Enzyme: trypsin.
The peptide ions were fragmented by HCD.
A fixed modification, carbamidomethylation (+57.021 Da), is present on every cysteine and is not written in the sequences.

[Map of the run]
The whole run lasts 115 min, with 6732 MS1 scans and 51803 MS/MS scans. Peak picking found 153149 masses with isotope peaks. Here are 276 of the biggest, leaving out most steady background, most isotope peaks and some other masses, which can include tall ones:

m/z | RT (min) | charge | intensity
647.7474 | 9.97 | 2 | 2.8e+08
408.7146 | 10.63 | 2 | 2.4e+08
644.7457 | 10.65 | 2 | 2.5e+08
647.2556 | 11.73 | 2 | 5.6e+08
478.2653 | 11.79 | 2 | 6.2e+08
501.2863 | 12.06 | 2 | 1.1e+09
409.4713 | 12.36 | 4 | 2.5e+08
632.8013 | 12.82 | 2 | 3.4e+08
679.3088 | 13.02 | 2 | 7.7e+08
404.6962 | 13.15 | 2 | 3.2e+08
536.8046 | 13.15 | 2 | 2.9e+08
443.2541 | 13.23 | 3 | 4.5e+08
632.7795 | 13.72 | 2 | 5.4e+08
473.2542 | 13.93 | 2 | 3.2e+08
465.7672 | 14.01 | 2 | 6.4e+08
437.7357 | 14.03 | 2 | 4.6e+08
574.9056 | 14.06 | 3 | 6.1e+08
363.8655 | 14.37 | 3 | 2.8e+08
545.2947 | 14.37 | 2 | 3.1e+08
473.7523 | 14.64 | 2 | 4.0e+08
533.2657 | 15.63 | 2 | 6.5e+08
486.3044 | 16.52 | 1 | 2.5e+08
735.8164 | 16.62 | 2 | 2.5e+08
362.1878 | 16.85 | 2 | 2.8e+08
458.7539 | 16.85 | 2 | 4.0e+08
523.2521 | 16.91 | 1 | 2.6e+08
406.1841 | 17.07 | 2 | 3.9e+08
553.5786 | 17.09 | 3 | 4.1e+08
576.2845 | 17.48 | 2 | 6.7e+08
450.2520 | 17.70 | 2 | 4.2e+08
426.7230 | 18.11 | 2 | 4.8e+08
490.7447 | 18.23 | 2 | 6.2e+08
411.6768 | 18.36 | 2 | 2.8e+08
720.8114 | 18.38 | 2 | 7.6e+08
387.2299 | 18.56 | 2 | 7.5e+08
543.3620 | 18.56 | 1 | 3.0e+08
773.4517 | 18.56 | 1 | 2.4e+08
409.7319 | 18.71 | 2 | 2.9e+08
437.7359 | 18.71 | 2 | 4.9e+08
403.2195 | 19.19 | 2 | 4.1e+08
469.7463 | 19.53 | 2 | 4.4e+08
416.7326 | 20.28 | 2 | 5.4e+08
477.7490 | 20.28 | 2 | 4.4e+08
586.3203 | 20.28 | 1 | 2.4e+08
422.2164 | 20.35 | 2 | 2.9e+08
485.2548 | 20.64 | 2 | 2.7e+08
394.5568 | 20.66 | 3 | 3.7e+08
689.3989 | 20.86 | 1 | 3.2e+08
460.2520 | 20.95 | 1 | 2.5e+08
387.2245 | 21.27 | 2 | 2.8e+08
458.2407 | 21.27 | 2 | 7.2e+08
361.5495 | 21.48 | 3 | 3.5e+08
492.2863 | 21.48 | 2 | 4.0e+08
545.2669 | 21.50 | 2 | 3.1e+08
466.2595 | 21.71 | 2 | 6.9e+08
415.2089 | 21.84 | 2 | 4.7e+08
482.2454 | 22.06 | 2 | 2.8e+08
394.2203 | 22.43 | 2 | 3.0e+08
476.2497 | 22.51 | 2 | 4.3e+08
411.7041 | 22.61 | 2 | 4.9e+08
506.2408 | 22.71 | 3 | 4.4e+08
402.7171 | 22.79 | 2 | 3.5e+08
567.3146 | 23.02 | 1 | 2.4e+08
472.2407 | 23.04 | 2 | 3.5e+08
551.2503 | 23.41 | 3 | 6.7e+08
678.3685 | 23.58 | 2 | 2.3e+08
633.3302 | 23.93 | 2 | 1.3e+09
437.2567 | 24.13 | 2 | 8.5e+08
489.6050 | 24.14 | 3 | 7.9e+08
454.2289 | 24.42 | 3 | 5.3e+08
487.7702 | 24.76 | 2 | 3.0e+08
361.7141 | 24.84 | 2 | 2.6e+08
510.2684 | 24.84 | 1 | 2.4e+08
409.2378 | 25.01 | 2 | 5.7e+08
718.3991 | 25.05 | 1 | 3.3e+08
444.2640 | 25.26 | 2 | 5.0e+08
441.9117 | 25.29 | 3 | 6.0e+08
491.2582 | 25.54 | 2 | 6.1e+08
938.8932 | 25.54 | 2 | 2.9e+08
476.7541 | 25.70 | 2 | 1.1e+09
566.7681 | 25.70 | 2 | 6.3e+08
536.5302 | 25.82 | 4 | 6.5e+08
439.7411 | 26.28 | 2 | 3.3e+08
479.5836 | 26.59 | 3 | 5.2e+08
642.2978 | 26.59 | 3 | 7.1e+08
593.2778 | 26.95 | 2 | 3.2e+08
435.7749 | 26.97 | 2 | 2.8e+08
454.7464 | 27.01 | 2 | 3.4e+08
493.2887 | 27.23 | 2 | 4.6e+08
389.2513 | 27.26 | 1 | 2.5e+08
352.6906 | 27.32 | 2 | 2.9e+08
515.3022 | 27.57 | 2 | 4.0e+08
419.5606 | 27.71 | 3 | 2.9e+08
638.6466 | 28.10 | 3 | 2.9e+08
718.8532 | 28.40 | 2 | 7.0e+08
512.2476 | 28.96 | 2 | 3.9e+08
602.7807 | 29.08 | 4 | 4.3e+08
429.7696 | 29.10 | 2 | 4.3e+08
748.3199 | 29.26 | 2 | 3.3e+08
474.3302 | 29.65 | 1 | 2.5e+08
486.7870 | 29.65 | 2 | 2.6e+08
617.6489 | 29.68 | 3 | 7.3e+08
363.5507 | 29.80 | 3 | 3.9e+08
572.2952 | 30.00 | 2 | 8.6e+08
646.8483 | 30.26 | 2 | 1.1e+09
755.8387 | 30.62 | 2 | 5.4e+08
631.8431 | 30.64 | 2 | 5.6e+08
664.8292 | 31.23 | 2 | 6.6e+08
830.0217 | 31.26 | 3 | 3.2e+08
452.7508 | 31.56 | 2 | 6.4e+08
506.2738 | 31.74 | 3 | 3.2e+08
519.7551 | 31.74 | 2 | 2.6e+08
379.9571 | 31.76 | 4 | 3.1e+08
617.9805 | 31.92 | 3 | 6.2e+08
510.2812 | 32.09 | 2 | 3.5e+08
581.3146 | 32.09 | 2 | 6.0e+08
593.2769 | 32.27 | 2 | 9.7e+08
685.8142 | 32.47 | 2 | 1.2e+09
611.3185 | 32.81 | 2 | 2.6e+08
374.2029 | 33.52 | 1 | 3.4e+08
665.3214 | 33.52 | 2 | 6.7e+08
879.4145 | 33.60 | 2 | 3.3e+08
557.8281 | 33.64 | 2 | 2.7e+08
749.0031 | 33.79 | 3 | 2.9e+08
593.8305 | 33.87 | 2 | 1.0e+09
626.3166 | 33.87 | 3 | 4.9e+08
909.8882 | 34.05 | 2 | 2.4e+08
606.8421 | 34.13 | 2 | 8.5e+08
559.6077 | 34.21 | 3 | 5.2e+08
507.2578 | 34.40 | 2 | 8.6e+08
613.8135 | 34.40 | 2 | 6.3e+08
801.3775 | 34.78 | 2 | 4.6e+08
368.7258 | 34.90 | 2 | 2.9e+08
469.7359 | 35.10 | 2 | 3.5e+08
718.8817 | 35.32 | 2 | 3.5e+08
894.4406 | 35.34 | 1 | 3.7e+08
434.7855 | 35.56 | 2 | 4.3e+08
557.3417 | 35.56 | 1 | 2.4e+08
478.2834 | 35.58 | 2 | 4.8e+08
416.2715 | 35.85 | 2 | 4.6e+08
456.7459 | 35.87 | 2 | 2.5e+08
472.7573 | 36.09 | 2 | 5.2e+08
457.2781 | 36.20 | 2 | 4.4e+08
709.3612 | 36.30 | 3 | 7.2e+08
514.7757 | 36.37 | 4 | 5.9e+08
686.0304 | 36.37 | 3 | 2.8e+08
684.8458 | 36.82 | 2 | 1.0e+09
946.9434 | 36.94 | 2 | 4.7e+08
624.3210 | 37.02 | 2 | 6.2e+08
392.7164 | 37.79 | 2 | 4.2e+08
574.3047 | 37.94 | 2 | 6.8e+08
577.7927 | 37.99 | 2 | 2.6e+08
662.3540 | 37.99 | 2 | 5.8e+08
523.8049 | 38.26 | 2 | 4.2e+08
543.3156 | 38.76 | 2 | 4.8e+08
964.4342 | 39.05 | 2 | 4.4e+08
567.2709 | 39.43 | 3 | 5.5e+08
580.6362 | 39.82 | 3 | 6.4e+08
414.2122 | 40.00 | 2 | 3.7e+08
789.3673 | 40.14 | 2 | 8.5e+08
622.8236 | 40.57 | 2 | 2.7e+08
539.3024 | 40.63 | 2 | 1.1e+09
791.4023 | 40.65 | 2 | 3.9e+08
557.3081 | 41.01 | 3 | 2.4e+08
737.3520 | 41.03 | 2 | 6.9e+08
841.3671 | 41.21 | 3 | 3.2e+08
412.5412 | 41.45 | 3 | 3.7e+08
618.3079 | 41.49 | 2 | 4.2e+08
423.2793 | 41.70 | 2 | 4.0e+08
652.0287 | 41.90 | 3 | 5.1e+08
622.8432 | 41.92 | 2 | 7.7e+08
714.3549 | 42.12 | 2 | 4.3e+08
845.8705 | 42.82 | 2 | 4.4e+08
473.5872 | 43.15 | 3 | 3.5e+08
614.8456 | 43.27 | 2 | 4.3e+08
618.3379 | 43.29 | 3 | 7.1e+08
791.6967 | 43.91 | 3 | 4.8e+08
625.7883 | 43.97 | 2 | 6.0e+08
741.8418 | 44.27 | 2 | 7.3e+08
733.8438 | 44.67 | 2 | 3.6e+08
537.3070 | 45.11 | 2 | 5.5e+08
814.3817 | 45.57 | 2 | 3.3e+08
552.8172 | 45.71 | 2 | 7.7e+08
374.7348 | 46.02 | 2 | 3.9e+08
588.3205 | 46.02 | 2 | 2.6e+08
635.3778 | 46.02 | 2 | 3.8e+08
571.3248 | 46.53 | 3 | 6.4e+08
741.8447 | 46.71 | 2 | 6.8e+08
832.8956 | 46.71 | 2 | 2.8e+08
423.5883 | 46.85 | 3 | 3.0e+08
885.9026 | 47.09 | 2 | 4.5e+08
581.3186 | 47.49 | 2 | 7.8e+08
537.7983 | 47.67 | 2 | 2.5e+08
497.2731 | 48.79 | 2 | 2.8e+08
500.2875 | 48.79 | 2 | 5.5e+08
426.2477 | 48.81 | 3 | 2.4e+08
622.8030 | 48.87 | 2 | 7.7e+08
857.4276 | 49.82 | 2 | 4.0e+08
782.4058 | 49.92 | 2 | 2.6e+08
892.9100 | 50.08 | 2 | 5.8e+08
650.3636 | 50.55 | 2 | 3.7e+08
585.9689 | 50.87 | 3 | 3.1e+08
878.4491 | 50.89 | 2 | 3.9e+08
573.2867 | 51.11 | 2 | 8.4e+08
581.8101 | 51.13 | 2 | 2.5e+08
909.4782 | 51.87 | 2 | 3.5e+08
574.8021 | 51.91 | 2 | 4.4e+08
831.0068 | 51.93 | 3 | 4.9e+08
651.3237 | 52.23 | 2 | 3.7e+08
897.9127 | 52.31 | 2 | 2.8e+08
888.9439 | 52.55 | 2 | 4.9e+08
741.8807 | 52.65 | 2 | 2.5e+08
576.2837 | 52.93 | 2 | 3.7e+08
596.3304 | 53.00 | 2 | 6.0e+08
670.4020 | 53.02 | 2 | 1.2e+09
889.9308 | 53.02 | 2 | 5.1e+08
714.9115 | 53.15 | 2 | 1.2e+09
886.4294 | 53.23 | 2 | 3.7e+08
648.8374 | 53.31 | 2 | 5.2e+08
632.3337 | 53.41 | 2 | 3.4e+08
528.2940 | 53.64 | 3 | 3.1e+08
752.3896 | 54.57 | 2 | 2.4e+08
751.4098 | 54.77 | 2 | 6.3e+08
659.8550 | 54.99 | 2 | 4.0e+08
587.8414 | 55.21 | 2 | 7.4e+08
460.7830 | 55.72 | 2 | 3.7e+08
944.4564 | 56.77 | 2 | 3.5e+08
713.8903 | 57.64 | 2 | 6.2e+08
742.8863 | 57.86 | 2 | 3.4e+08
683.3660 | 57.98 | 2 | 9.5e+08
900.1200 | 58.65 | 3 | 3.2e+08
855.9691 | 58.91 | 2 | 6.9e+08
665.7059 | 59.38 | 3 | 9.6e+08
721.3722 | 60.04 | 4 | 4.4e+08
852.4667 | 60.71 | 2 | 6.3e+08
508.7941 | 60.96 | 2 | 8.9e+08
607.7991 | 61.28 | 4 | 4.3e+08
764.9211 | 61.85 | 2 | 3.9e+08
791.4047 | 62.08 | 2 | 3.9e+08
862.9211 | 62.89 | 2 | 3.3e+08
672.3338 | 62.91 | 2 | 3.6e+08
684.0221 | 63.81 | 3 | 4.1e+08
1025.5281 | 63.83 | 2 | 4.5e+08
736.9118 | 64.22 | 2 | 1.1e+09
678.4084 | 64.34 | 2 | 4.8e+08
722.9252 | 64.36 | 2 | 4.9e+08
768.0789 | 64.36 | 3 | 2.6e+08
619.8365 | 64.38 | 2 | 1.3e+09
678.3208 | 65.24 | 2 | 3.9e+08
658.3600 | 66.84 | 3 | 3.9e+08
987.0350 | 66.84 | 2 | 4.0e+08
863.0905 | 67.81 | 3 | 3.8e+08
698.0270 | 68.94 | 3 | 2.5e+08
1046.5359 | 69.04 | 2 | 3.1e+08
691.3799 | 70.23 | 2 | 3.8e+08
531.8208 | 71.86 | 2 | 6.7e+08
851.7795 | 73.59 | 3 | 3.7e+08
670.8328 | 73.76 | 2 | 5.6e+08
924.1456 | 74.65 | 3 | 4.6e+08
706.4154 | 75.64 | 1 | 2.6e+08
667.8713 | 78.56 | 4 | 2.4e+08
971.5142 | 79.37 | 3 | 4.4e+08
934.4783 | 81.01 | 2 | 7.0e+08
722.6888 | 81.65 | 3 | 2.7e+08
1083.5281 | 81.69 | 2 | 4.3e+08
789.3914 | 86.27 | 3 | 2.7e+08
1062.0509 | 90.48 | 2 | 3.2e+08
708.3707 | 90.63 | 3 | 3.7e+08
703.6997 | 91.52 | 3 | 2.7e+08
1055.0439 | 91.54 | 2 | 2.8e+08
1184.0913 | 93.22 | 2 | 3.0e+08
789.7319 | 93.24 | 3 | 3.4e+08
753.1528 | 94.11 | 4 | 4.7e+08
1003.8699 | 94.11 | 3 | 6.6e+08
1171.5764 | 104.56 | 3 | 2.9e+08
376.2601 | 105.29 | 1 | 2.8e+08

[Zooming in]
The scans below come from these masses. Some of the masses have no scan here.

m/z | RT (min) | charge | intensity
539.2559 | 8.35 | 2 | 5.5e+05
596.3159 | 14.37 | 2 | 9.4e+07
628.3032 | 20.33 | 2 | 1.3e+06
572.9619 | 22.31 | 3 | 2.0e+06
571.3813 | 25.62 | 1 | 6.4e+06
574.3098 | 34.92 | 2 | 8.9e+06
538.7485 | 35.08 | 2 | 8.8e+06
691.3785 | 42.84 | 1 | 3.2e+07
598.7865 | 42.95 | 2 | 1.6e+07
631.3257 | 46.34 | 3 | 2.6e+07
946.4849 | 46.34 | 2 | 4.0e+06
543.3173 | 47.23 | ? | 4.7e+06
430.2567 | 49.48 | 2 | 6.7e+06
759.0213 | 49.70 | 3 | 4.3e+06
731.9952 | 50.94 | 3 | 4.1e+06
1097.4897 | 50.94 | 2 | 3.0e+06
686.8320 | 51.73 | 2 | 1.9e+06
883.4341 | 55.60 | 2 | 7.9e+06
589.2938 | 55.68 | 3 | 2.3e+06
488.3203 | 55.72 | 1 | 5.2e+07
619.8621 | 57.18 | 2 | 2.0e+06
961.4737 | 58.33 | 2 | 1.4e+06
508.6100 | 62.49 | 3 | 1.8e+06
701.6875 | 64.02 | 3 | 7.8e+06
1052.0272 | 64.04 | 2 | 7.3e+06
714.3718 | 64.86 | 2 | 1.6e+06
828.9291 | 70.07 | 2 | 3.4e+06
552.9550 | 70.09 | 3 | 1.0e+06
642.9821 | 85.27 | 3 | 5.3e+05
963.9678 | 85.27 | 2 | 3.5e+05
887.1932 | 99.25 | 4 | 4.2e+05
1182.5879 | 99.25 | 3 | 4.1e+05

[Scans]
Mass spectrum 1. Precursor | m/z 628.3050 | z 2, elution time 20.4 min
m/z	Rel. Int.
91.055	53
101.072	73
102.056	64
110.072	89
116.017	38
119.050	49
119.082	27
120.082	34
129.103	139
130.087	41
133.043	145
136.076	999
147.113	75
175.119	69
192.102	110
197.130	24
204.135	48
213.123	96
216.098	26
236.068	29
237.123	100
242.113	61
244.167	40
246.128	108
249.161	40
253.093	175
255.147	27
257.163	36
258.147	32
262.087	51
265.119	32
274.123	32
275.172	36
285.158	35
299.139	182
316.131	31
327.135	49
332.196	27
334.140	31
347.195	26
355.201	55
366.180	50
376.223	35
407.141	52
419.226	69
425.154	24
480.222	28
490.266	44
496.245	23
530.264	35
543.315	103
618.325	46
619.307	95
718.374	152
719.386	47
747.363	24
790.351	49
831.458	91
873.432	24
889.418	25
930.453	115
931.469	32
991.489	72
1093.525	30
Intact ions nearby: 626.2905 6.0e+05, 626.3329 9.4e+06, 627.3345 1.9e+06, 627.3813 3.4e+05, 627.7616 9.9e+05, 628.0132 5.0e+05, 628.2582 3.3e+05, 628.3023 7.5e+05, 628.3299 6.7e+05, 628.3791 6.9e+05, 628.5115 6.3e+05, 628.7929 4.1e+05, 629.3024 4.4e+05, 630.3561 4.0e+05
Annotation: y1 +K (147.11), y2 +G (204.14), y3 +A (275.17), y4 +T (376.22), y5 +N (490.27), y6 +E (619.31), y7 +V (718.37), y8 +I (831.46), y9 +C (991.49), y9^2+ (496.25), b2 +YT (265.12), b3 +C (425.15), y1-18 (129.10), y1-17 (130.09), y3-18 (257.16), y3-17 (258.15), b3-18 (407.14), a2 (237.12), int. NT (216.10), int. CI-28 (246.13), int. TC (262.09), int. CI (274.12), imm. E (102.06), imm. C(cam) (133.04), imm. Y (136.08)
Proposed sequence: YTCIVENTAGK
How sure: 99%

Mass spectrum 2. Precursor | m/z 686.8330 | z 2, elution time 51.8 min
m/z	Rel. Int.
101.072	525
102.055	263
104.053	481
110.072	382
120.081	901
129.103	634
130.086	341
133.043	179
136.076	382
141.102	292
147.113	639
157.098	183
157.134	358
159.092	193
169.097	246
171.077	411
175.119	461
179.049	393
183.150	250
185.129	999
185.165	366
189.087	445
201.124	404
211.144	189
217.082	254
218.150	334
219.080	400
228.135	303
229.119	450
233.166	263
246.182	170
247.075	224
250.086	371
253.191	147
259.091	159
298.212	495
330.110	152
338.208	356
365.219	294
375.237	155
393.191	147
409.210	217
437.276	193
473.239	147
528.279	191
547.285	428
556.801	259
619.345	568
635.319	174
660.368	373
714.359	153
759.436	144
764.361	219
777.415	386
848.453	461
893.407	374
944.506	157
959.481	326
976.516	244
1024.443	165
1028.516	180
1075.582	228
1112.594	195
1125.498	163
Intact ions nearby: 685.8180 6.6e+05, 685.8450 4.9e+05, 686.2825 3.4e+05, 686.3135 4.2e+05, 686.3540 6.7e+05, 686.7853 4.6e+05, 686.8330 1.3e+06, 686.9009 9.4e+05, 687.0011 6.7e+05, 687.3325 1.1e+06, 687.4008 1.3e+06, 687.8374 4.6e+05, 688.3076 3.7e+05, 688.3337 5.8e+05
Annotation: y1 +K (147.11), y2 +A (218.15), y3 +F (365.22), y4 +Y (528.28), y5 +W (714.36), y8 +SNL (1028.52), b2 +SE (217.08), y1-18 (129.10), y1-17 (130.09), y2-17 (201.12), a2 (189.09), imm. Q (101.07), imm. E (102.06), imm. F (120.08), imm. Y (136.08), imm. W (159.09)
Proposed sequence: SEQSNLWYFAK
How sure: 99%

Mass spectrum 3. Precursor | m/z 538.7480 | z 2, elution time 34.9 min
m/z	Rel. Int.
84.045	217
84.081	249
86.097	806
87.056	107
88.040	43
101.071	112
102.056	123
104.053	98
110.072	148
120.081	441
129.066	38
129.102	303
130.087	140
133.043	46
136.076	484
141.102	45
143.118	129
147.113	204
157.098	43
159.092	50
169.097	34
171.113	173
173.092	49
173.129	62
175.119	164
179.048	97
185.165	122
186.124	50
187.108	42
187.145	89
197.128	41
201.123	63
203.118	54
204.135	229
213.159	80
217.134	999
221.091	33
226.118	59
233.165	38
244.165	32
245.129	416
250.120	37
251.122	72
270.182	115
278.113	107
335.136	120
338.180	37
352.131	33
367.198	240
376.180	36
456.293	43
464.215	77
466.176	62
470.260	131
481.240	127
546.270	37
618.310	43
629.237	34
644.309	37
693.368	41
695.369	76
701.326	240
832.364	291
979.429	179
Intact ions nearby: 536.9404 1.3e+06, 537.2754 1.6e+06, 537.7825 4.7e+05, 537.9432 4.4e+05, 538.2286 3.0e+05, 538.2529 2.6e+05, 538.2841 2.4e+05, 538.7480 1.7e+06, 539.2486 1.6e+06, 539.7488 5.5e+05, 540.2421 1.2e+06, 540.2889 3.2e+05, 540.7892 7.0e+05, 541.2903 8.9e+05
Annotation: y1 +K (147.11), y2 +G (204.14), y3 +Y (367.20), y4 +N (481.24), y5 +Y (644.31), y6 +G (701.33), y7 +M (832.36), y8 +F (979.43), b2 +PF (245.13), y1-18 (129.10), y1-17 (130.09), y2-18 (186.12), y2-17 (187.11), y4-17 (464.22), a2 (217.13), int. GY (221.09), int. YN-28 (250.12), int. YN (278.11), int. GYN (335.14), int. MGY (352.13), int. MGYN (466.18), imm. K-17 (84.08), imm. N (87.06), imm. M (104.05), imm. F (120.08), imm. Y (136.08)
Proposed sequence: PFMGYNYGK
How sure: 99%

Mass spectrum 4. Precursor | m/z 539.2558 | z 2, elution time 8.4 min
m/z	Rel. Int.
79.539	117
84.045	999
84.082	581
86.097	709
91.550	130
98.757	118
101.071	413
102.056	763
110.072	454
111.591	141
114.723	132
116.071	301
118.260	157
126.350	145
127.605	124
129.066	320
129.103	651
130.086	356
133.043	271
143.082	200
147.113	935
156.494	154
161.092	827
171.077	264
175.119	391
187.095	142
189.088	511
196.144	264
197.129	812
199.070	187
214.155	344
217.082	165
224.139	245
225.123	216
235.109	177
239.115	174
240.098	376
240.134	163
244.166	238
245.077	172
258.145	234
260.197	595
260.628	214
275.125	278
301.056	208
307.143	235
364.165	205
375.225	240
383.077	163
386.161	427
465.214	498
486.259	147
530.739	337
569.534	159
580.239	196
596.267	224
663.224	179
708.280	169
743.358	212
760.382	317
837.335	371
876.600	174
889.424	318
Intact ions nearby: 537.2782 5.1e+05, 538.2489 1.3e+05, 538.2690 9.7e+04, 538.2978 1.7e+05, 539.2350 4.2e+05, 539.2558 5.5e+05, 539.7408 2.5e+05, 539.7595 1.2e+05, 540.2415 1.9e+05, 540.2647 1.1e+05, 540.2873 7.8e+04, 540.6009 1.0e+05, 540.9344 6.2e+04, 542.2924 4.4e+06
Annotation: y1 +K (147.11), y2 +I (260.20), y3 +D (375.23), y6 +QQE (760.38), y7 +E (889.42), b2 +TS (189.09), y1-18 (129.10), y1-17 (130.09), y4-18 (486.26), y6-17 (743.36), b2-18 (171.08), a2 (161.09), precursor-17^2+ (530.74), imm. E-18 (84.05), imm. K-17 (84.08), imm. L/I (86.10), imm. Q (101.07), imm. E (102.06)
Proposed sequence: TSEQQEDIK
How sure: 99%

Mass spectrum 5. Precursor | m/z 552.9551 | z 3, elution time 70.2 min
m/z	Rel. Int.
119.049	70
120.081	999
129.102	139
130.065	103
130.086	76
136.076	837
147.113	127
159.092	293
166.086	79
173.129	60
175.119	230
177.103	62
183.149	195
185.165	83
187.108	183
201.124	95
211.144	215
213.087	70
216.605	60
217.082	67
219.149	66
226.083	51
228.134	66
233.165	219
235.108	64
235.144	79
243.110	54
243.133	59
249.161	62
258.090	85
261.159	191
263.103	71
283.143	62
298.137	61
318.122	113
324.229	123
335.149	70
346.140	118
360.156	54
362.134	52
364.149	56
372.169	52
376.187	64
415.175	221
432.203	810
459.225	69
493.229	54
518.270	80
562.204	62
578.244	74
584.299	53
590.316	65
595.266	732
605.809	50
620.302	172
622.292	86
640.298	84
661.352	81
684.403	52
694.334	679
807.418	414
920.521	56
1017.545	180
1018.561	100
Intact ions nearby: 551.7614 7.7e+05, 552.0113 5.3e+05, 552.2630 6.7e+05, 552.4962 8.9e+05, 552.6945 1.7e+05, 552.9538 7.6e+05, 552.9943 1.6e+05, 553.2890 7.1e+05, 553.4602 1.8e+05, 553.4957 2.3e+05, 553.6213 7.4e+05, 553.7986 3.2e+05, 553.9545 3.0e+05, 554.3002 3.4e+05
Annotation: y1 +R (175.12), y2 +C (335.15), y3 +P (432.20), y3^2+ (216.61), y4 +Y (595.27), y4^2+ (298.14), y5 +V (694.33), y6 +L (807.42), b2 +LF (261.16), b3 +D (376.19), b5 +TY (640.30), y2-17 (318.12), y3-17 (415.18), y4-17 (578.24), b4-18 (459.23), b5-18 (622.29), a2 (233.17), int. PL-28 (183.15), int. PL (211.14), int. DT (217.08), int. FD-28 (235.11), int. PC (258.09), int. FD (263.10), int. PLL (324.23), int. FDT-18 (346.14), int. FDT (364.15), imm. F (120.08), imm. Y (136.08)
Proposed sequence: LFDTYPLLVYPCR
How sure: 99%

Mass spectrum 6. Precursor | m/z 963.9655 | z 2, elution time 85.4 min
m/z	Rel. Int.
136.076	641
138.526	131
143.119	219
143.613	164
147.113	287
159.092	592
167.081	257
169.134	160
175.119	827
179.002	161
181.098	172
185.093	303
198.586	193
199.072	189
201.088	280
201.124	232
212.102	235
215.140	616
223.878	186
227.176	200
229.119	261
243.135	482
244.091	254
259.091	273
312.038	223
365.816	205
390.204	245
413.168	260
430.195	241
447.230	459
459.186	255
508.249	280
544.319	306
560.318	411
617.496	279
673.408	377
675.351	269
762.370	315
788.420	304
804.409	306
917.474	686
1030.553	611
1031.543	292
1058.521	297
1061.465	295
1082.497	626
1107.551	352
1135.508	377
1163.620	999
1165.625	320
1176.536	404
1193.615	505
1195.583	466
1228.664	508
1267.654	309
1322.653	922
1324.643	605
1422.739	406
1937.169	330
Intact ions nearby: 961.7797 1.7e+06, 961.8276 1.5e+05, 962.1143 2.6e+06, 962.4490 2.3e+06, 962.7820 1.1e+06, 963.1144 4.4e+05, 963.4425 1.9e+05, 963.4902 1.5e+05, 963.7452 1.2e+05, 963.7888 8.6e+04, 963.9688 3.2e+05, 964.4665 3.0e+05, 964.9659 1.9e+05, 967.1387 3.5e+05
Annotation: y1 +R (175.12), y3 +TN (390.20), y4 +G (447.23), y5 +I (560.32), y6 +I (673.41), y7 +D (788.42), y8 +E (917.47), y9 +L (1030.55), y10 +Y (1193.62), y11 +E (1322.65), b2-18 (199.07), imm. Y (136.08)
Proposed sequence: SETGMVEYLEDIIGTNR
How sure: 99%

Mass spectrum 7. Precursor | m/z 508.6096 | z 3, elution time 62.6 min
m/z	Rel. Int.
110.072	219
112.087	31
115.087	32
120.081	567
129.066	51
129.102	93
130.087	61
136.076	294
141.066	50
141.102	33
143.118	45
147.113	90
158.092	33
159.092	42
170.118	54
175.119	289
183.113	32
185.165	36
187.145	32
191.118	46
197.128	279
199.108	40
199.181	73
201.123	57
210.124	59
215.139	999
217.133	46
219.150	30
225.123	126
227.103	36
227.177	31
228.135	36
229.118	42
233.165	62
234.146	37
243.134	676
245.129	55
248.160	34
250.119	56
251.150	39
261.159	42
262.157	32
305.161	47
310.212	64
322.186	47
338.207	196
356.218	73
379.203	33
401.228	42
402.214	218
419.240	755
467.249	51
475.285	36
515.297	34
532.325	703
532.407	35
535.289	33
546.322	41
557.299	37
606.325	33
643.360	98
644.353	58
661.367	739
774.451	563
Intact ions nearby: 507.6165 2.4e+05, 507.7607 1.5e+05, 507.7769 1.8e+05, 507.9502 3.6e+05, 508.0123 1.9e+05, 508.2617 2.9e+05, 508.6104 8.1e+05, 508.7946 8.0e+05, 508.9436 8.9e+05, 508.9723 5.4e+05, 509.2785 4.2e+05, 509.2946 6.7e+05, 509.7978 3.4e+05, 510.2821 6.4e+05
Annotation: none
Proposed sequence: none found
Part of the spectrum fits: ELLELPFR [z=2] - y1 (175.12), b2 (243.13), y2 (322.19), b3 (356.22), y3 (419.24), y4 (532.33), y5 (661.37), y6 (774.45)

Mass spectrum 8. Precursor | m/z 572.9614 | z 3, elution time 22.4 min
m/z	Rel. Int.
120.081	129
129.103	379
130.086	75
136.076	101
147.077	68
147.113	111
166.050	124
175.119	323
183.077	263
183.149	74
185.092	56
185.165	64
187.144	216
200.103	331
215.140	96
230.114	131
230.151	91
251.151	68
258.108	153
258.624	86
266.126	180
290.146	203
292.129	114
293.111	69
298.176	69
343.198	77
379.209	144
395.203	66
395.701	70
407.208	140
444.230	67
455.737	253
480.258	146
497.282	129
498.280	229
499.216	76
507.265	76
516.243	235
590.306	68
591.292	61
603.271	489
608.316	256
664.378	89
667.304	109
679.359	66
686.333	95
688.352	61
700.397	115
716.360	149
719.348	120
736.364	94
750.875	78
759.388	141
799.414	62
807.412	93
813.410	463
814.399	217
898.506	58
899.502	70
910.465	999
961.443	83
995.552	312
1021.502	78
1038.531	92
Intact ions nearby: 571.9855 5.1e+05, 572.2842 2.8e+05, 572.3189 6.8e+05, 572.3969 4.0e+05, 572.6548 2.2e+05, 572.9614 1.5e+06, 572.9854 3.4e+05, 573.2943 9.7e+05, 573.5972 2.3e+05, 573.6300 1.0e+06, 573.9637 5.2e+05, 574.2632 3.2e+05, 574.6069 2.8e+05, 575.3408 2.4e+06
Annotation: y1 +R (175.12), y2 +D (290.15), y4 +PE (516.24), y4^2+ (258.62), y5 +S (603.27), y6 +I (716.36), y7 +P (813.41), y7^2+ (407.21), y8 +P (910.47), y8^2+ (455.74), y9 +Q (1038.53), y13^2+ (759.39), b2 +AQ (200.10), b6 (679.36), b7 +Q (807.41), y4-17 (499.22), y9-17 (1021.50), y13-17^2+ (750.88), b2-17 (183.08), b7-18^2+ (395.20), b7-17^2+ (395.70), int. SP (185.09), int. QT (230.11), int. LH (251.15), int. HQ (266.13), int. PIS (298.18), int. TQL (343.20), int. QLH (379.21), int. TQLH (480.26), int. QLHQ (507.27)
Proposed sequence: AQTQLHQPPISPEDR
How sure: 99%

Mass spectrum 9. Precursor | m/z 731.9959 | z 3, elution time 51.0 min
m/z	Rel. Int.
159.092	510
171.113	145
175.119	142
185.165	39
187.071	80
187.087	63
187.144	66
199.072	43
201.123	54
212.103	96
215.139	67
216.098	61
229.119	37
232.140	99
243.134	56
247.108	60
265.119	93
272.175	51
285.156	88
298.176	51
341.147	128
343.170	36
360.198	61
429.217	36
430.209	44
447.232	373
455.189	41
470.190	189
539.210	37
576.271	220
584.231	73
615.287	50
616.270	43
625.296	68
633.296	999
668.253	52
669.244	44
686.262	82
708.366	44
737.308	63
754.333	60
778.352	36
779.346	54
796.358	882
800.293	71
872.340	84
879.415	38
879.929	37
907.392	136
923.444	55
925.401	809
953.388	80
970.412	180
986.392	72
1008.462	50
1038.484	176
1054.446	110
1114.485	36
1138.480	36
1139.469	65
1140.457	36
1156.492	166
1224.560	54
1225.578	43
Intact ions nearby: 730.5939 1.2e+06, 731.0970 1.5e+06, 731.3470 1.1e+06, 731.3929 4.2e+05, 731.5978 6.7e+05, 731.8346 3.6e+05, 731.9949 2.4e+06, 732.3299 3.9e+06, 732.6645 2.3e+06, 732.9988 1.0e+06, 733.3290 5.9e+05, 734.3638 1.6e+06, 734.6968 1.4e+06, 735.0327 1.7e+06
Annotation: y1 +R (175.12), y2 +G (232.14), y3 +Q (360.20), y4 +S (447.23), y5 +E (576.27), y6 +G (633.30), y7 +Y (796.36), y8 +E (925.40), y9 +I (1038.48), y10 +W (1224.56), b2 +AV (171.11), b3 +N (285.16), b6 +PNE (625.30), b7 +E (754.33), b9 +SE (970.41), b10 +W (1156.49), y3-17 (343.17), y4-18 (429.22), y4-17 (430.21), y6-18 (615.29), y6-17 (616.27), y7-18 (778.35), y8-18 (907.39), b7-17 (737.31), b9-17 (953.39), b10-18 (1138.48), b10-17 (1139.47), int. GE (187.07), int. NP (212.10), int. IE-28 (215.14), int. SQ (216.10), int. IE (243.13), int. PNE (341.15), int. NPNE (455.19), int. PNEE (470.19), int. PNEESE (686.26), imm. W (159.09)
Proposed sequence: AVNPNEESEWIEYGESQGR
How sure: 99%

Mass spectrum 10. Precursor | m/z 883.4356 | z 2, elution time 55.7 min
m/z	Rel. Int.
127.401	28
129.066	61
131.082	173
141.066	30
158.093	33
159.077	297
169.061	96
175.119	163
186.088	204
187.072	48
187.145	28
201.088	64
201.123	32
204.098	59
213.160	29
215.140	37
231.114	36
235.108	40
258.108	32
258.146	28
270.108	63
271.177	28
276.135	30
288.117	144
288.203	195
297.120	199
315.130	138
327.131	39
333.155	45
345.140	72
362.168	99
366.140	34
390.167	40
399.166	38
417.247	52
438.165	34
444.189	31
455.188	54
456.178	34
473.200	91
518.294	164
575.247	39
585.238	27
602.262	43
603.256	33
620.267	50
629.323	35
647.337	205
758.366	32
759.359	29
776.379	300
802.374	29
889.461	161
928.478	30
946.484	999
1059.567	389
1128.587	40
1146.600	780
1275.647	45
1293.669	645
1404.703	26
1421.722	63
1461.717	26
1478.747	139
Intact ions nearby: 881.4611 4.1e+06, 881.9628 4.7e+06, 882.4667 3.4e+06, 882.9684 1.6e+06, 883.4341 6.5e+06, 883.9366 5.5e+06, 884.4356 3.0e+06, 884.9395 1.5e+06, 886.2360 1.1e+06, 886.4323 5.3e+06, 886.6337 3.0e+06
Annotation: y1 +R (175.12), y2 +L (288.20), y3 +E (417.25), y4 +T (518.29), y5 +E (647.34), y6 +E (776.38), y7 +L (889.46), y8 +G (946.48), y9 +L (1059.57), y10 +S (1146.60), y11 +F (1293.67), y12 +Q (1421.72), y13 +G (1478.75), b2 +SA (159.08), b3 +E (288.12), b4 +G (345.14), b5 +Q (473.20), b6 +F (620.27), y1-17 (158.09), y2-17 (271.18), y5-18 (629.32), y6-18 (758.37), y6-17 (759.36), y8-18 (928.48), y10-18 (1128.59), y11-18 (1275.65), y12-17 (1404.70), y13-17 (1461.72), b2-18 (141.07), b3-18 (270.11), b4-18 (327.13), b5-18 (455.19), b6-18 (602.26), b8-18 (802.37), a2 (131.08), int. EG-18 (169.06), int. GQ (186.09), int. EG (187.07), int. AE (201.09), int. SL (201.12), int. FS (235.11), int. AEG (258.11), int. SLG (258.15), int. QF (276.14), int. EGQ-18 (297.12), int. EGQ (315.13), int. GQF (333.16)
Proposed sequence: SAEGQFSLGLEETELR
How sure: 99%

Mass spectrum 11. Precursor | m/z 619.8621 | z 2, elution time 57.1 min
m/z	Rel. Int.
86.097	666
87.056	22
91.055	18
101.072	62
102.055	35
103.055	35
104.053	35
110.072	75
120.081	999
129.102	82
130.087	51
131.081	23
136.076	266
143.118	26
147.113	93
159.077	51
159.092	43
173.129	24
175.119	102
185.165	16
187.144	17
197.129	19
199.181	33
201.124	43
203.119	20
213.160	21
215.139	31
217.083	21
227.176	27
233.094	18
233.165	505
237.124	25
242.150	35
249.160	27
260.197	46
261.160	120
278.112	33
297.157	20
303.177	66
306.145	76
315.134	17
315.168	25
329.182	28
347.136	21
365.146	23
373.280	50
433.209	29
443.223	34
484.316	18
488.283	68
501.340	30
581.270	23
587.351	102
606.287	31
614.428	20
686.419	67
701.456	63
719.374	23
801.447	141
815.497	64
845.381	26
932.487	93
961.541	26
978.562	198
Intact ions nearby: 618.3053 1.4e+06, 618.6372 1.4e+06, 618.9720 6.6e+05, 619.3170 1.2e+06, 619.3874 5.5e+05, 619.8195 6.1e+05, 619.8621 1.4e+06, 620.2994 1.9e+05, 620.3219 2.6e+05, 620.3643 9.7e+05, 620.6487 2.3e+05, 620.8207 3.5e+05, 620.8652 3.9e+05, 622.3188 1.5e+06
Annotation: y1 +K (147.11), y2 +L (260.20), y3 +I (373.28), y4 +Q (501.34), y5 +L (614.43), y6 +S (701.46), y7 +N (815.50), y8 +Y (978.56), b2 +FI (261.16), y1-18 (129.10), y1-17 (130.09), y4-17 (484.32), y8-17 (961.54), a2 (233.17), int. SL-28 (173.13), int. IL-28 (199.18), int. SL (201.12), int. IL (227.18), int. LQ (242.15), int. YN (278.11), int. NSL-18 (297.16), int. NSL (315.17), int. SLQ (329.18), int. YNS-18 (347.14), int. YNS (365.15), int. NSLQ (443.22), imm. L/I (86.10), imm. N (87.06), imm. Q (101.07), imm. F (120.08), imm. Y (136.08)
Proposed sequence: FIYNSLQILK
How sure: 99%

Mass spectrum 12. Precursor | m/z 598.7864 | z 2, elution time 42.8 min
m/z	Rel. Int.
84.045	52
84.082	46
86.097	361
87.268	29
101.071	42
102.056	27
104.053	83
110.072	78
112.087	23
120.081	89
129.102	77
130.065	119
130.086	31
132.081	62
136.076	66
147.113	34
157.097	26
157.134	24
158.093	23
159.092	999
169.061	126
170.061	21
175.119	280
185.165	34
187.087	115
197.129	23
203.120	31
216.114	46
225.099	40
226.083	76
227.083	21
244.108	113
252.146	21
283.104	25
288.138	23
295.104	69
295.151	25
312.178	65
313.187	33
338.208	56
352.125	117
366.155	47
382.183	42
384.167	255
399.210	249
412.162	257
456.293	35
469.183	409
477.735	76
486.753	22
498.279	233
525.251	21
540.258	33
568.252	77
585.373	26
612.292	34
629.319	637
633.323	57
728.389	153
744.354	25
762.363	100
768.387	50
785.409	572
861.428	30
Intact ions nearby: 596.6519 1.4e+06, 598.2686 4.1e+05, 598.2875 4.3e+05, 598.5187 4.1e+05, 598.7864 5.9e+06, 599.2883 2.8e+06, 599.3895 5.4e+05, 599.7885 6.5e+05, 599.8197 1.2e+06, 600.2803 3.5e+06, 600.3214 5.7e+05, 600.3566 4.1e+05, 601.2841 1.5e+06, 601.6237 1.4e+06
Annotation: y1 +R (175.12), y2 +H (312.18), y3 +S (399.21), y4 +V (498.28), y5 +M (629.32), y6 +V (728.39), y7 +G (785.41), b2 +AN[Ammonia-loss] (169.06), b3 +G (226.08), b4 +W (412.16), b5 +G (469.18), b6 +V (568.25), y1-17 (158.09), y2-17 (295.15), y3-17 (382.18), y5-17 (612.29), y7-17 (768.39), y8-17^2+ (477.74), a4 (384.17), a6 (540.26), int. GV-28 (129.10), int. GV (157.10), int. GW-28 (216.11), int. SH (225.10), int. GW (244.11), int. GVM (288.14), imm. M (104.05), imm. H (110.07), imm. R-17 (112.09), imm. W (159.09)
Proposed sequence: AN[Ammonia-loss]GWGVMVSHR
How sure: 70%

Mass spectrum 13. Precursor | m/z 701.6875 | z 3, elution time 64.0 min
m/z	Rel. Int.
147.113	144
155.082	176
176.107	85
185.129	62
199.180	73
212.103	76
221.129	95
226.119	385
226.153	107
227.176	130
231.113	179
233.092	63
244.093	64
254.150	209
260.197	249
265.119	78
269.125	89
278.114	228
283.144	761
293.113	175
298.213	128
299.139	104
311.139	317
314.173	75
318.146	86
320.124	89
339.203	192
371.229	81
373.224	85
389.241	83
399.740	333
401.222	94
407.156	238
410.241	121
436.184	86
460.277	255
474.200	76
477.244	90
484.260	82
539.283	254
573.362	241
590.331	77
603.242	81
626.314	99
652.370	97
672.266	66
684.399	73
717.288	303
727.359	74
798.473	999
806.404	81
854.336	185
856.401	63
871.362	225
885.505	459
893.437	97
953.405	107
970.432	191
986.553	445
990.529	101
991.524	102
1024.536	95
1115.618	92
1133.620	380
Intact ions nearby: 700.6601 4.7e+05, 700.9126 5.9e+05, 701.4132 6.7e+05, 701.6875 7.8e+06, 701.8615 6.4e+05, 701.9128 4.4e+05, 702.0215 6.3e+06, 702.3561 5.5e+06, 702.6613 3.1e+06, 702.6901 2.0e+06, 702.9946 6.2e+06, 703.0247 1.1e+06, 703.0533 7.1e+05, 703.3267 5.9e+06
Annotation: y1 +K (147.11), y2 +L (260.20), y3 +E (389.24), y4 +A (460.28), y5 +L (573.36), y7 +PQ (798.47), y7^2+ (399.74), y8 +S (885.51), y9 +T (986.55), y10 +F (1133.62), b2 +FY (311.14), b3 +Y (474.20), b4 +E (603.24), b5 +N (717.29), b7 +PG (871.36), b8 +V (970.43), y3-18 (371.23), y6-17 (684.40), y10-18 (1115.62), b7-17 (854.34), b8-17 (953.41), a2 (283.14), int. PG (155.08), int. LA (185.13), int. NP (212.10), int. PQ (226.12), int. EN (244.09), int. PGV (254.15), int. YE-28 (265.12), int. NPG (269.13), int. YE (293.11), int. LAE (314.17), int. PQL (339.20), int. YEN (407.16), int. PQLA (410.24), int. PQLAE (539.28), int. PQLAEL (652.37)
Proposed sequence: FYYENPGVFTSPQLAELK
How sure: 99%

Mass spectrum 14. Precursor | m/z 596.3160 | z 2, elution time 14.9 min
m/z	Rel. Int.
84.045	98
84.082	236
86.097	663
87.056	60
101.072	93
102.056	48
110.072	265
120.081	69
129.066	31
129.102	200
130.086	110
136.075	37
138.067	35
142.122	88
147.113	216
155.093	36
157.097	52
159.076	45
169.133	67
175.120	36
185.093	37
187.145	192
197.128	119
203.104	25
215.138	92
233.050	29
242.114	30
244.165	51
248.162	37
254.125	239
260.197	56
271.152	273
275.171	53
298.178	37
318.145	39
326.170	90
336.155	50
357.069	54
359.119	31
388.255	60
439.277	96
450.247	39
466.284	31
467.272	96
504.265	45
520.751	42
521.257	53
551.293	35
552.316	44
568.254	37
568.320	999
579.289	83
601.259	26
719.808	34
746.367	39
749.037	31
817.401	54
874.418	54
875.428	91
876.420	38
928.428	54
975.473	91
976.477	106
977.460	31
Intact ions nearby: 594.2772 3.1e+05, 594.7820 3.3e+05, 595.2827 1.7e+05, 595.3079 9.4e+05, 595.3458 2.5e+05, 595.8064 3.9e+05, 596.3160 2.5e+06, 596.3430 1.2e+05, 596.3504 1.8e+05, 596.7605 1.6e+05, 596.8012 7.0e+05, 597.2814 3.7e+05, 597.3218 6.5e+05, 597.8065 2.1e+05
Annotation: none
Proposed sequence: no peptide assigned

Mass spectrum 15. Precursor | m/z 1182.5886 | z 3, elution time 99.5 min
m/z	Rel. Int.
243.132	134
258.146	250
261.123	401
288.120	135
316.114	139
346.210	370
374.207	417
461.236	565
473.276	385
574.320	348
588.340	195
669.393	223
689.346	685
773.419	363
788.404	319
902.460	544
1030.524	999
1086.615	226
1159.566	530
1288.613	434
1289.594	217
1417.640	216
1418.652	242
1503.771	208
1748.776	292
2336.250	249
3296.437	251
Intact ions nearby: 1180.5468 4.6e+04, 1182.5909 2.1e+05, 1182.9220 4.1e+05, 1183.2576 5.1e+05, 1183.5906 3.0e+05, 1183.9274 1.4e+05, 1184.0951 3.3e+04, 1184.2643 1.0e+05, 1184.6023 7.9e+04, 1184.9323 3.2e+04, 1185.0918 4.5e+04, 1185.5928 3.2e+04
Annotation: y3 +AQK (346.21), y4 +D (461.24), y5 +L (574.32), y6 +D (689.35), y7 +V (788.40), y8 +N (902.46), y10 +GA (1030.52), y11 +E (1159.57), y12 +E (1288.61), y13 +E (1417.64), b5 (588.34), b10 (1086.62), y2-17 (258.15), b6-18 (669.39), int. EL (243.13), int. PY (261.12), int. EEG (316.11), int. LPY (374.21), int. PYLV (473.28), y13 isotope (1418.65)
Proposed sequence: TLPYLVSNVVELLDLEDNTEEEGANVDLDAQK
How sure: 90%

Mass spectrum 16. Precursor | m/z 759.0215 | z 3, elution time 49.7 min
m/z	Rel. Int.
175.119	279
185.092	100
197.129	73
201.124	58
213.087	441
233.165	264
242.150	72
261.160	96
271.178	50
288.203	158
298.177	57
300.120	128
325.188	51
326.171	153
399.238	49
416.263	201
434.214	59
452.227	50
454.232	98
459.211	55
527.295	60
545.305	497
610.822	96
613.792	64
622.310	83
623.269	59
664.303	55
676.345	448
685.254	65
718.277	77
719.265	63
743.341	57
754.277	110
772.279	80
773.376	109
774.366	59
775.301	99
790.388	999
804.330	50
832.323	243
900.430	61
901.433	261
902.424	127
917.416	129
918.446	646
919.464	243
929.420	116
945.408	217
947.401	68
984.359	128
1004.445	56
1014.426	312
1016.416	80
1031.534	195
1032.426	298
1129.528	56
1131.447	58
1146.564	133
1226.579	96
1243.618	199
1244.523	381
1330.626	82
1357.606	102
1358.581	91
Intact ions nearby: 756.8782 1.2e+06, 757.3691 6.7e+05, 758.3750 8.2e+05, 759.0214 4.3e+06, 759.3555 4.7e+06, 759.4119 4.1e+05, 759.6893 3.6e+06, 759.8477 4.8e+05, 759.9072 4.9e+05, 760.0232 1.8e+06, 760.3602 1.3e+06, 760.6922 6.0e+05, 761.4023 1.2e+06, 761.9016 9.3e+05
Annotation: y1 +R (175.12), y2 +I (288.20), y3 +Q (416.26), y4 +E (545.31), y5 +M (676.35), y6 +N (790.39), y7 +Q (918.45), y8 +L (1031.53), y9 +D (1146.56), y10 +P (1243.62), y10^2+ (622.31), b2 +IF (261.16), b5 +CCH (718.28), b6 +G (775.30), b7 +G (832.32), b8 +L (945.41), b11 +SPD (1244.52), b12 +L (1357.61), b13^2+ +Q (743.34), y2-17 (271.18), y3-17 (399.24), y4-18 (527.30), y7-18 (900.43), y9-17 (1129.53), y10-17 (1226.58), y10-17^2+ (613.79), b9-18 (1014.43), a2 (233.17), a7 (804.33), a8 (917.42), int. SP (185.09), int. LS (201.12), int. PD (213.09), int. LQ (242.15), int. LSP (298.18), int. SPD (300.12), int. PDL (326.17), int. PDLQ (454.23)
Proposed sequence: IFCCHGGLSPDLQNMEQIR
How sure: 99%

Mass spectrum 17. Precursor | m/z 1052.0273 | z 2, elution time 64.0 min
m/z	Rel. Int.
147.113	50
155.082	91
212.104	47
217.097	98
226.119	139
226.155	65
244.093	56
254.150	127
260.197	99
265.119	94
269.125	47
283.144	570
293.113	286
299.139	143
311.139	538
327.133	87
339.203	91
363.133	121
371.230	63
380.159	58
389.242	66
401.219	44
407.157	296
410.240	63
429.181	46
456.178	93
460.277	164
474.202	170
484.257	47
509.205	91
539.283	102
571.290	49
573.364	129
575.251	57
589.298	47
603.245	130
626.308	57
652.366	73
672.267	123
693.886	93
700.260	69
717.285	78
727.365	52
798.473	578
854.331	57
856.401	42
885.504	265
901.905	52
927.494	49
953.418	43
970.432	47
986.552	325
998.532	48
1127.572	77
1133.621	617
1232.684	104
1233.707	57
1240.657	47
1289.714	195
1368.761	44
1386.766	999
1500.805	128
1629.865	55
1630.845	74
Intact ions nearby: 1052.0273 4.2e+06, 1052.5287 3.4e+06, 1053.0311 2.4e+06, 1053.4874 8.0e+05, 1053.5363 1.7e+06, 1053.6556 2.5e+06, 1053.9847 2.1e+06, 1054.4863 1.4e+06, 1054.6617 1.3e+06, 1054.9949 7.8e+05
The same neutral mass as scan 13, at another charge and at about the same time. Shared peaks include scan 13's y2, y3, y4, y5, y7, y8, y9 and y10.
Annotation: y1 +K (147.11), y2 +L (260.20), y3 +E (389.24), y4 +A (460.28), y5 +L (573.36), y7 +PQ (798.47), y8 +S (885.50), y9 +T (986.55), y10 +F (1133.62), y11 +V (1232.68), y12 +G (1289.71), y13 +P (1386.77), y13^2+ (693.89), y14 +N (1500.81), y15 +E (1629.87), b2 +FY (311.14), b3 +Y (474.20), b4 +E (603.25), b5 +N (717.29), b8 +PGV (970.43), y3-18 (371.23), y13-18 (1368.76), b5-17 (700.26), b7-17 (854.33), a2 (283.14), a4 (575.25), int. PG (155.08), int. NP (212.10), int. PQ (226.12), int. EN (244.09), int. PGV (254.15), int. YE-28 (265.12), int. NPG (269.13), int. YE (293.11), int. YY-28 (299.14), int. YY (327.13), int. PQL (339.20), int. PGVF (401.22), int. YEN (407.16), int. PQLA (410.24), int. YYE (456.18), int. PQLAE (539.28), int. PGVFTS (589.30), int. PQLAEL (652.37)
Proposed sequence: FYYENPGVFTSPQLAELK
How sure: 99%

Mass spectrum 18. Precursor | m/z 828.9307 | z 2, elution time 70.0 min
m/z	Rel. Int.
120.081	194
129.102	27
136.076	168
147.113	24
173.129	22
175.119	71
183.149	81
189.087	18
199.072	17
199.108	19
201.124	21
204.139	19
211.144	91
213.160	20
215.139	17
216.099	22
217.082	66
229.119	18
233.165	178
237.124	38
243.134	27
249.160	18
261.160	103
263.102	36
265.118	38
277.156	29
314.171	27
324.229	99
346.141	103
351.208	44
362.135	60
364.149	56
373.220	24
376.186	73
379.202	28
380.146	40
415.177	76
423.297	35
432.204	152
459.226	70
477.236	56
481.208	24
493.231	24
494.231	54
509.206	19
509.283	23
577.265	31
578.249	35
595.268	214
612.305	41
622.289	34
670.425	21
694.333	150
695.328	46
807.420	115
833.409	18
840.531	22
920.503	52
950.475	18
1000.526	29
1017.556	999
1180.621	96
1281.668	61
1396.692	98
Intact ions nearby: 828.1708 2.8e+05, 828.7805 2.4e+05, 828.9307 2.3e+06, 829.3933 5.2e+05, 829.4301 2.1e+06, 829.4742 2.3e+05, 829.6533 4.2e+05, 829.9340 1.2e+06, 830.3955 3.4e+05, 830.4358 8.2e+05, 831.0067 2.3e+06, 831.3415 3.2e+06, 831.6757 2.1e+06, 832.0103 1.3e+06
Same neutral mass as scan 5, at another charge and at about the same time. Recurring here: scan 5's b2, b3, y1, y3, y4, y5 and y6.
Annotation: y1 +R (175.12), y3 +PC (432.20), y4 +Y (595.27), y5 +V (694.33), y6 +L (807.42), y7 +L (920.50), y8 +P (1017.56), y8^2+ (509.28), y9 +Y (1180.62), y10 +T (1281.67), y11 +D (1396.69), b2 +LF (261.16), b3 +D (376.19), b4 +T (477.24), y3-17 (415.18), y8-17 (1000.53), b4-18 (459.23), b5-18 (622.29), a2 (233.17), int. PL-28 (183.15), int. DT-28 (189.09), int. DT-18 (199.07), int. PL (211.14), int. LV (213.16), int. DT (217.08), int. TY-28 (237.12), int. FD (263.10), int. TY (265.12), int. PLL (324.23), int. FDT-18 (346.14), int. DTY-18 (362.14), int. FDT (364.15), int. DTY (380.15), int. PLLV (423.30), imm. F (120.08), imm. Y (136.08)
Proposed sequence: LFDTYPLLVYPCR
How sure: 99%

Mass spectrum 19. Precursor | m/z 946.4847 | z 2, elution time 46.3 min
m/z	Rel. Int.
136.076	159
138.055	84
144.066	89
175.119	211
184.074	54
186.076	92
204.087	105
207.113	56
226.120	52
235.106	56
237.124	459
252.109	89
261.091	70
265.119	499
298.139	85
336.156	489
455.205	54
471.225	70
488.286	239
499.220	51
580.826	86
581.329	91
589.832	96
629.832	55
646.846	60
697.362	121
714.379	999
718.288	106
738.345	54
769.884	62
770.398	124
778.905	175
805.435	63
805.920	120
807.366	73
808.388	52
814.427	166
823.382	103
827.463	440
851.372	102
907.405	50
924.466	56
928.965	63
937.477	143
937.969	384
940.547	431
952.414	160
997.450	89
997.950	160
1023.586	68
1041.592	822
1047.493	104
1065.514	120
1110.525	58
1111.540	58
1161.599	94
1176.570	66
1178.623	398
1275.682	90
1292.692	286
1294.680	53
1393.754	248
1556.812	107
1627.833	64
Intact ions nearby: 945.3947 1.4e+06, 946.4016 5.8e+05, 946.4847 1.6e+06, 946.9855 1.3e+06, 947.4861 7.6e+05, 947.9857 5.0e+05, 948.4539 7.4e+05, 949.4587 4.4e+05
Annotation: y1 +R (175.12), y4 +ALE (488.29), y6 +PE (714.38), y7 +L (827.46), y8 +L (940.55), y9 +T (1041.59), y10^2+ +H (589.83), y11 +N (1292.69), y11^2+ (646.85), y12 +T (1393.75), y13 +Y (1556.81), y13^2+ (778.91), y14 +A (1627.83), y14^2+ (814.43), b2 +TY (265.12), b3 +A (336.16), b4 +Y (499.22), b7 +TNH (851.37), b8 +T (952.41), b9 +L (1065.51), y9-18 (1023.59), y10-18^2+ (580.83), y11-17 (1275.68), y13-17^2+ (770.40), y14-18^2+ (805.44), y14-17^2+ (805.92), b9-18 (1047.49), a2 (237.12), a4 (471.23), precursor-18^2+ (937.48), precursor-17^2+ (937.97), int. YA-28 (207.11), int. YA (235.11), int. NH (252.11), int. PEA (298.14), imm. Y (136.08), y10-18^2+ isotope (581.33)
Proposed sequence: TYAYTNHTLLPEALER
How sure: 99%

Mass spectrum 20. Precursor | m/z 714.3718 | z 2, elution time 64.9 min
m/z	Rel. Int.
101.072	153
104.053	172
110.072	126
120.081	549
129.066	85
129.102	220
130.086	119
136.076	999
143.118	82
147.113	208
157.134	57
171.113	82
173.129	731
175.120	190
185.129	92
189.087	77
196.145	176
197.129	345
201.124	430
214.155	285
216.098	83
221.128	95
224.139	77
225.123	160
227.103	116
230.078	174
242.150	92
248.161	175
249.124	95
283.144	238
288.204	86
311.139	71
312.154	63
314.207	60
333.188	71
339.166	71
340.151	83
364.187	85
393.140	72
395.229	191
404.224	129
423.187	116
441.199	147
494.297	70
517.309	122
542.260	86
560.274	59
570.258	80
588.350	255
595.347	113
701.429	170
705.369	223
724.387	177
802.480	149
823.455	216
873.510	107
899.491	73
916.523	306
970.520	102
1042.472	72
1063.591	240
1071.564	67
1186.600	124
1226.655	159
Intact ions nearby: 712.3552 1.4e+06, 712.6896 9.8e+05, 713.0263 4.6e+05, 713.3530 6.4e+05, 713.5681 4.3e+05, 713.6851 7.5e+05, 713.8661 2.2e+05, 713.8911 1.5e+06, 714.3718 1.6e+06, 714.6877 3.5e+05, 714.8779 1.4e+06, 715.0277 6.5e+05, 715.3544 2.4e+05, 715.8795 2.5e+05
Annotation: y1 +K (147.11), y2 +T (248.16), y3 +F (395.23), y4 +V (494.30), y5 +T (595.35), y6 +E (724.39), y7 +V (823.46), y8 +F (970.52), y9 +T (1071.56), y10 +D (1186.60), b2 +QL (242.15), y1-18 (129.10), y1-17 (130.09), b2-18 (224.14), b2-17 (225.12), b3-18 (339.17), b3-17 (340.15), b4-17 (441.20), a1 (101.07), a2 (214.16), precursor-18^2+ (705.37), imm. F (120.08)
Proposed sequence: QLDTFVETVFTK
How sure: 90%
Probably co-isolated: SIYFNTLALAGTR [z=2] - y1 (175.12), b2 (201.12), y3 (333.19), b3 (364.19), y4 (404.22), y5 (517.31), y6 (588.35), y7 (701.43), y8 (802.48), y9 (916.52), y10 (1063.59), y11 (1226.66)

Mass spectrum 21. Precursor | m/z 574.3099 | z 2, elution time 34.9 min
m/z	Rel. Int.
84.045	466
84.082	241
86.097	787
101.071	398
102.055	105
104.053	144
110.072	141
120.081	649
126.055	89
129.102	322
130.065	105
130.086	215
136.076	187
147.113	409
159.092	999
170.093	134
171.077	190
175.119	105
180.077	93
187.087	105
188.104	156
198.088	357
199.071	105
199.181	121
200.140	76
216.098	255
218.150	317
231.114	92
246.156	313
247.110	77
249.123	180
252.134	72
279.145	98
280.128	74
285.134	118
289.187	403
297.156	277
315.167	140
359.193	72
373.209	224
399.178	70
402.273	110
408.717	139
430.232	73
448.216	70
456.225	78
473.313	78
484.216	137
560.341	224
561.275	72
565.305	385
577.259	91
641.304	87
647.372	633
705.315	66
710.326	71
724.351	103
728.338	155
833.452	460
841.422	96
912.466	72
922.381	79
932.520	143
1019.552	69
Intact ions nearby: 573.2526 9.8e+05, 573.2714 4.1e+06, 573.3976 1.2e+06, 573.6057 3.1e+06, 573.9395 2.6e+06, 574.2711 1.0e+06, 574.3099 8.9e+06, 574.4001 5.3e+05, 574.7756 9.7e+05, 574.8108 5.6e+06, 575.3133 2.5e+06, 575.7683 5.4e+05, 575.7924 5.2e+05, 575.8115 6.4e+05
Annotation: y1 +K (147.11), y2 +A (218.15), y3 +A (289.19), y4 +I (402.27), y5 +A (473.31), y6 +S (560.34), y7 +S (647.37), y8 +W (833.45), y9 +V (932.52), y10 +S (1019.55), b2 +QS (216.10), b3 +V (315.17), y1-18 (129.10), y1-17 (130.09), y2-18 (200.14), y8-17^2+ (408.72), b2-18 (198.09), b2-17 (199.07), b3-18 (297.16), b4-17 (484.22), b7-18 (728.34), b8-18 (841.42), b9-18 (912.47), a1 (101.07), a2 (188.10), precursor-18^2+ (565.31), int. SSAI (359.19), imm. Q-17 (84.05), imm. K-17 (84.08), imm. L/I (86.10), imm. W (159.09)
Proposed sequence: QSVWSSAIAAK
How sure: 99%
Probably co-isolated: FHNLELQMQESDAR [z=3] - y1 (175.12), y2 (246.16), b2 (285.13), b3 (399.18), y4 (448.22), y5 (577.26), b5 (641.30), y6 (705.32)

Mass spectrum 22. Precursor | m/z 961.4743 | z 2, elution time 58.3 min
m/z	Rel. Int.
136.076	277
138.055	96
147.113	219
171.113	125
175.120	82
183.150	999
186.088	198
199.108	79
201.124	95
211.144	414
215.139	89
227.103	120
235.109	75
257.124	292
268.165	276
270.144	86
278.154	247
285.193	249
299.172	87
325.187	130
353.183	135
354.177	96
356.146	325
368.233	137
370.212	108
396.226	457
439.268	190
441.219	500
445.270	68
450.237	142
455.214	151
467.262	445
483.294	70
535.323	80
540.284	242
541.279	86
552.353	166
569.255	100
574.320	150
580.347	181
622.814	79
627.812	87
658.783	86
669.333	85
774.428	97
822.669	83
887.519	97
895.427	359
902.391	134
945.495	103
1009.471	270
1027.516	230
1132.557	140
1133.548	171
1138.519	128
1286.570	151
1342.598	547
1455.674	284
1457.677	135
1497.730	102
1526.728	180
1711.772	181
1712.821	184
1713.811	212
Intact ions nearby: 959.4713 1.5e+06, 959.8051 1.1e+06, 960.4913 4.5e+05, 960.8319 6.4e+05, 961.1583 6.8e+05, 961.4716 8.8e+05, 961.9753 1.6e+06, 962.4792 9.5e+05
Annotation: y1 +K (147.11), y2 +M (278.15), y3 +Y (441.22), y4 +V (540.28), y5 +E (669.33), y7 +PE (895.43), y8 +N (1009.47), y9 +E (1138.52), y11 +GF (1342.60), y12 +L (1455.67), y13 +A (1526.73), y15 +GQ (1711.77), b2 +PI (211.14), b3 +G (268.17), b4 +Q (396.23), b5 +A (467.26), b6 +L (580.35), b10 (1027.52), b5-17 (450.24), a2 (183.15), a4 (368.23), a5 (439.27), a6 (552.35), int. IG (171.11), int. GQ (186.09), int. PE-28 (199.11), int. PE (227.10), int. GQA (257.12), int. IGQ (299.17), int. PEE (356.15), int. IGQA (370.21), int. PEEV (455.21), imm. Y (136.08)
Proposed sequence: PIGQALGFENPEEVYMK
How sure: 99%

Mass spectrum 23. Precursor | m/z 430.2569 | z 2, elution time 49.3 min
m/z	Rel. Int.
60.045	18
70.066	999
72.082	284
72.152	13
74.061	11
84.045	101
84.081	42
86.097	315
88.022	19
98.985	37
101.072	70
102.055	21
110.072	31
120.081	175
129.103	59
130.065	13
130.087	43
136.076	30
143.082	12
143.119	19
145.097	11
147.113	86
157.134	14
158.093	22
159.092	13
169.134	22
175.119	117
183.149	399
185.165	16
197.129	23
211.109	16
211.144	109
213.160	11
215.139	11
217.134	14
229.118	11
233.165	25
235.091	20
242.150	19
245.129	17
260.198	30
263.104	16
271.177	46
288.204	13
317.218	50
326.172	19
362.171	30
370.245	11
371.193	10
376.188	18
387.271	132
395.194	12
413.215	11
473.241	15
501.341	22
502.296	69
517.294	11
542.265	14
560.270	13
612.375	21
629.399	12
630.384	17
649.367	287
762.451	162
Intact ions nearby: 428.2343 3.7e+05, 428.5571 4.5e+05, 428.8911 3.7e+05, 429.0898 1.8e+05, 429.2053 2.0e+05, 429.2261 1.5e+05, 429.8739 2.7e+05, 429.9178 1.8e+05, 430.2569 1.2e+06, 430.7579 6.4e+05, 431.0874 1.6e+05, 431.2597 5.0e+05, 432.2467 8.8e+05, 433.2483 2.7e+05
Annotation: y1 +R (175.12), y2 +I (288.20), y3 +V (387.27), y4 +D (502.30), y5 +F (649.37), y6 +L (762.45), b2 +PL (211.14), b4 +FD (473.24), y1-17 (158.09), y2-17 (271.18), y3-17 (370.25), a2 (183.15), int. VI-28 (185.17), int. VI (213.16), int. FD (263.10), int. FDV (362.17), int. LFD (376.19), imm. P (70.07), imm. V (72.08), imm. L/I (86.10), imm. F (120.08)
Proposed sequence: PLFDVIR
How sure: 90%

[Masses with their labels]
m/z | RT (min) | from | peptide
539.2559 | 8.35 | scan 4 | TSEQQEDIK
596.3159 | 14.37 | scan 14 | unknown
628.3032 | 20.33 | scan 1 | YTCIVENTAGK
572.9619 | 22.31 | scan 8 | AQTQLHQPPISPEDR
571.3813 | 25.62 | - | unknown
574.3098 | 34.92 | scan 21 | QSVWSSAIAAK
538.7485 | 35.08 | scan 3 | PFMGYNYGK
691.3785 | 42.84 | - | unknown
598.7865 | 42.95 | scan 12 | AN[Ammonia-loss]GWGVMVSHR (uncertain)
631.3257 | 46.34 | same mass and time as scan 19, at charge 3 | TYAYTNHTLLPEALER
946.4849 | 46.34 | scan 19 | TYAYTNHTLLPEALER
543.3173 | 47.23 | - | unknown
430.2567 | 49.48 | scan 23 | PLFDVIR
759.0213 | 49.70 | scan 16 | IFCCHGGLSPDLQNMEQIR
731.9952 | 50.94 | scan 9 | AVNPNEESEWIEYGESQGR
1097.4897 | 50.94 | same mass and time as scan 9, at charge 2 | AVNPNEESEWIEYGESQGR
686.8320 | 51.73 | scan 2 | SEQSNLWYFAK
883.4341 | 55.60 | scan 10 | SAEGQFSLGLEETELR
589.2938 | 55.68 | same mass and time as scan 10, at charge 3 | SAEGQFSLGLEETELR
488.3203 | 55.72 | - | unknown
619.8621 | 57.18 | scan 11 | FIYNSLQILK
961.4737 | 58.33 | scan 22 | PIGQALGFENPEEVYMK
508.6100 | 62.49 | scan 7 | unknown
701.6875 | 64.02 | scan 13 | FYYENPGVFTSPQLAELK
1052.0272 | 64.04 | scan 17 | FYYENPGVFTSPQLAELK
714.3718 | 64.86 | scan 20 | QLDTFVETVFTK
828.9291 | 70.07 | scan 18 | LFDTYPLLVYPCR
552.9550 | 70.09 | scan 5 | LFDTYPLLVYPCR
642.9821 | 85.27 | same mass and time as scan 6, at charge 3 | SETGMVEYLEDIIGTNR
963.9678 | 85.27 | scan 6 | SETGMVEYLEDIIGTNR
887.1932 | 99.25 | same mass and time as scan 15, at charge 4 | TLPYLVSNVVELLDLEDNTEEEGANVDLDAQK
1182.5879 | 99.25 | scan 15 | TLPYLVSNVVELLDLEDNTEEEGANVDLDAQK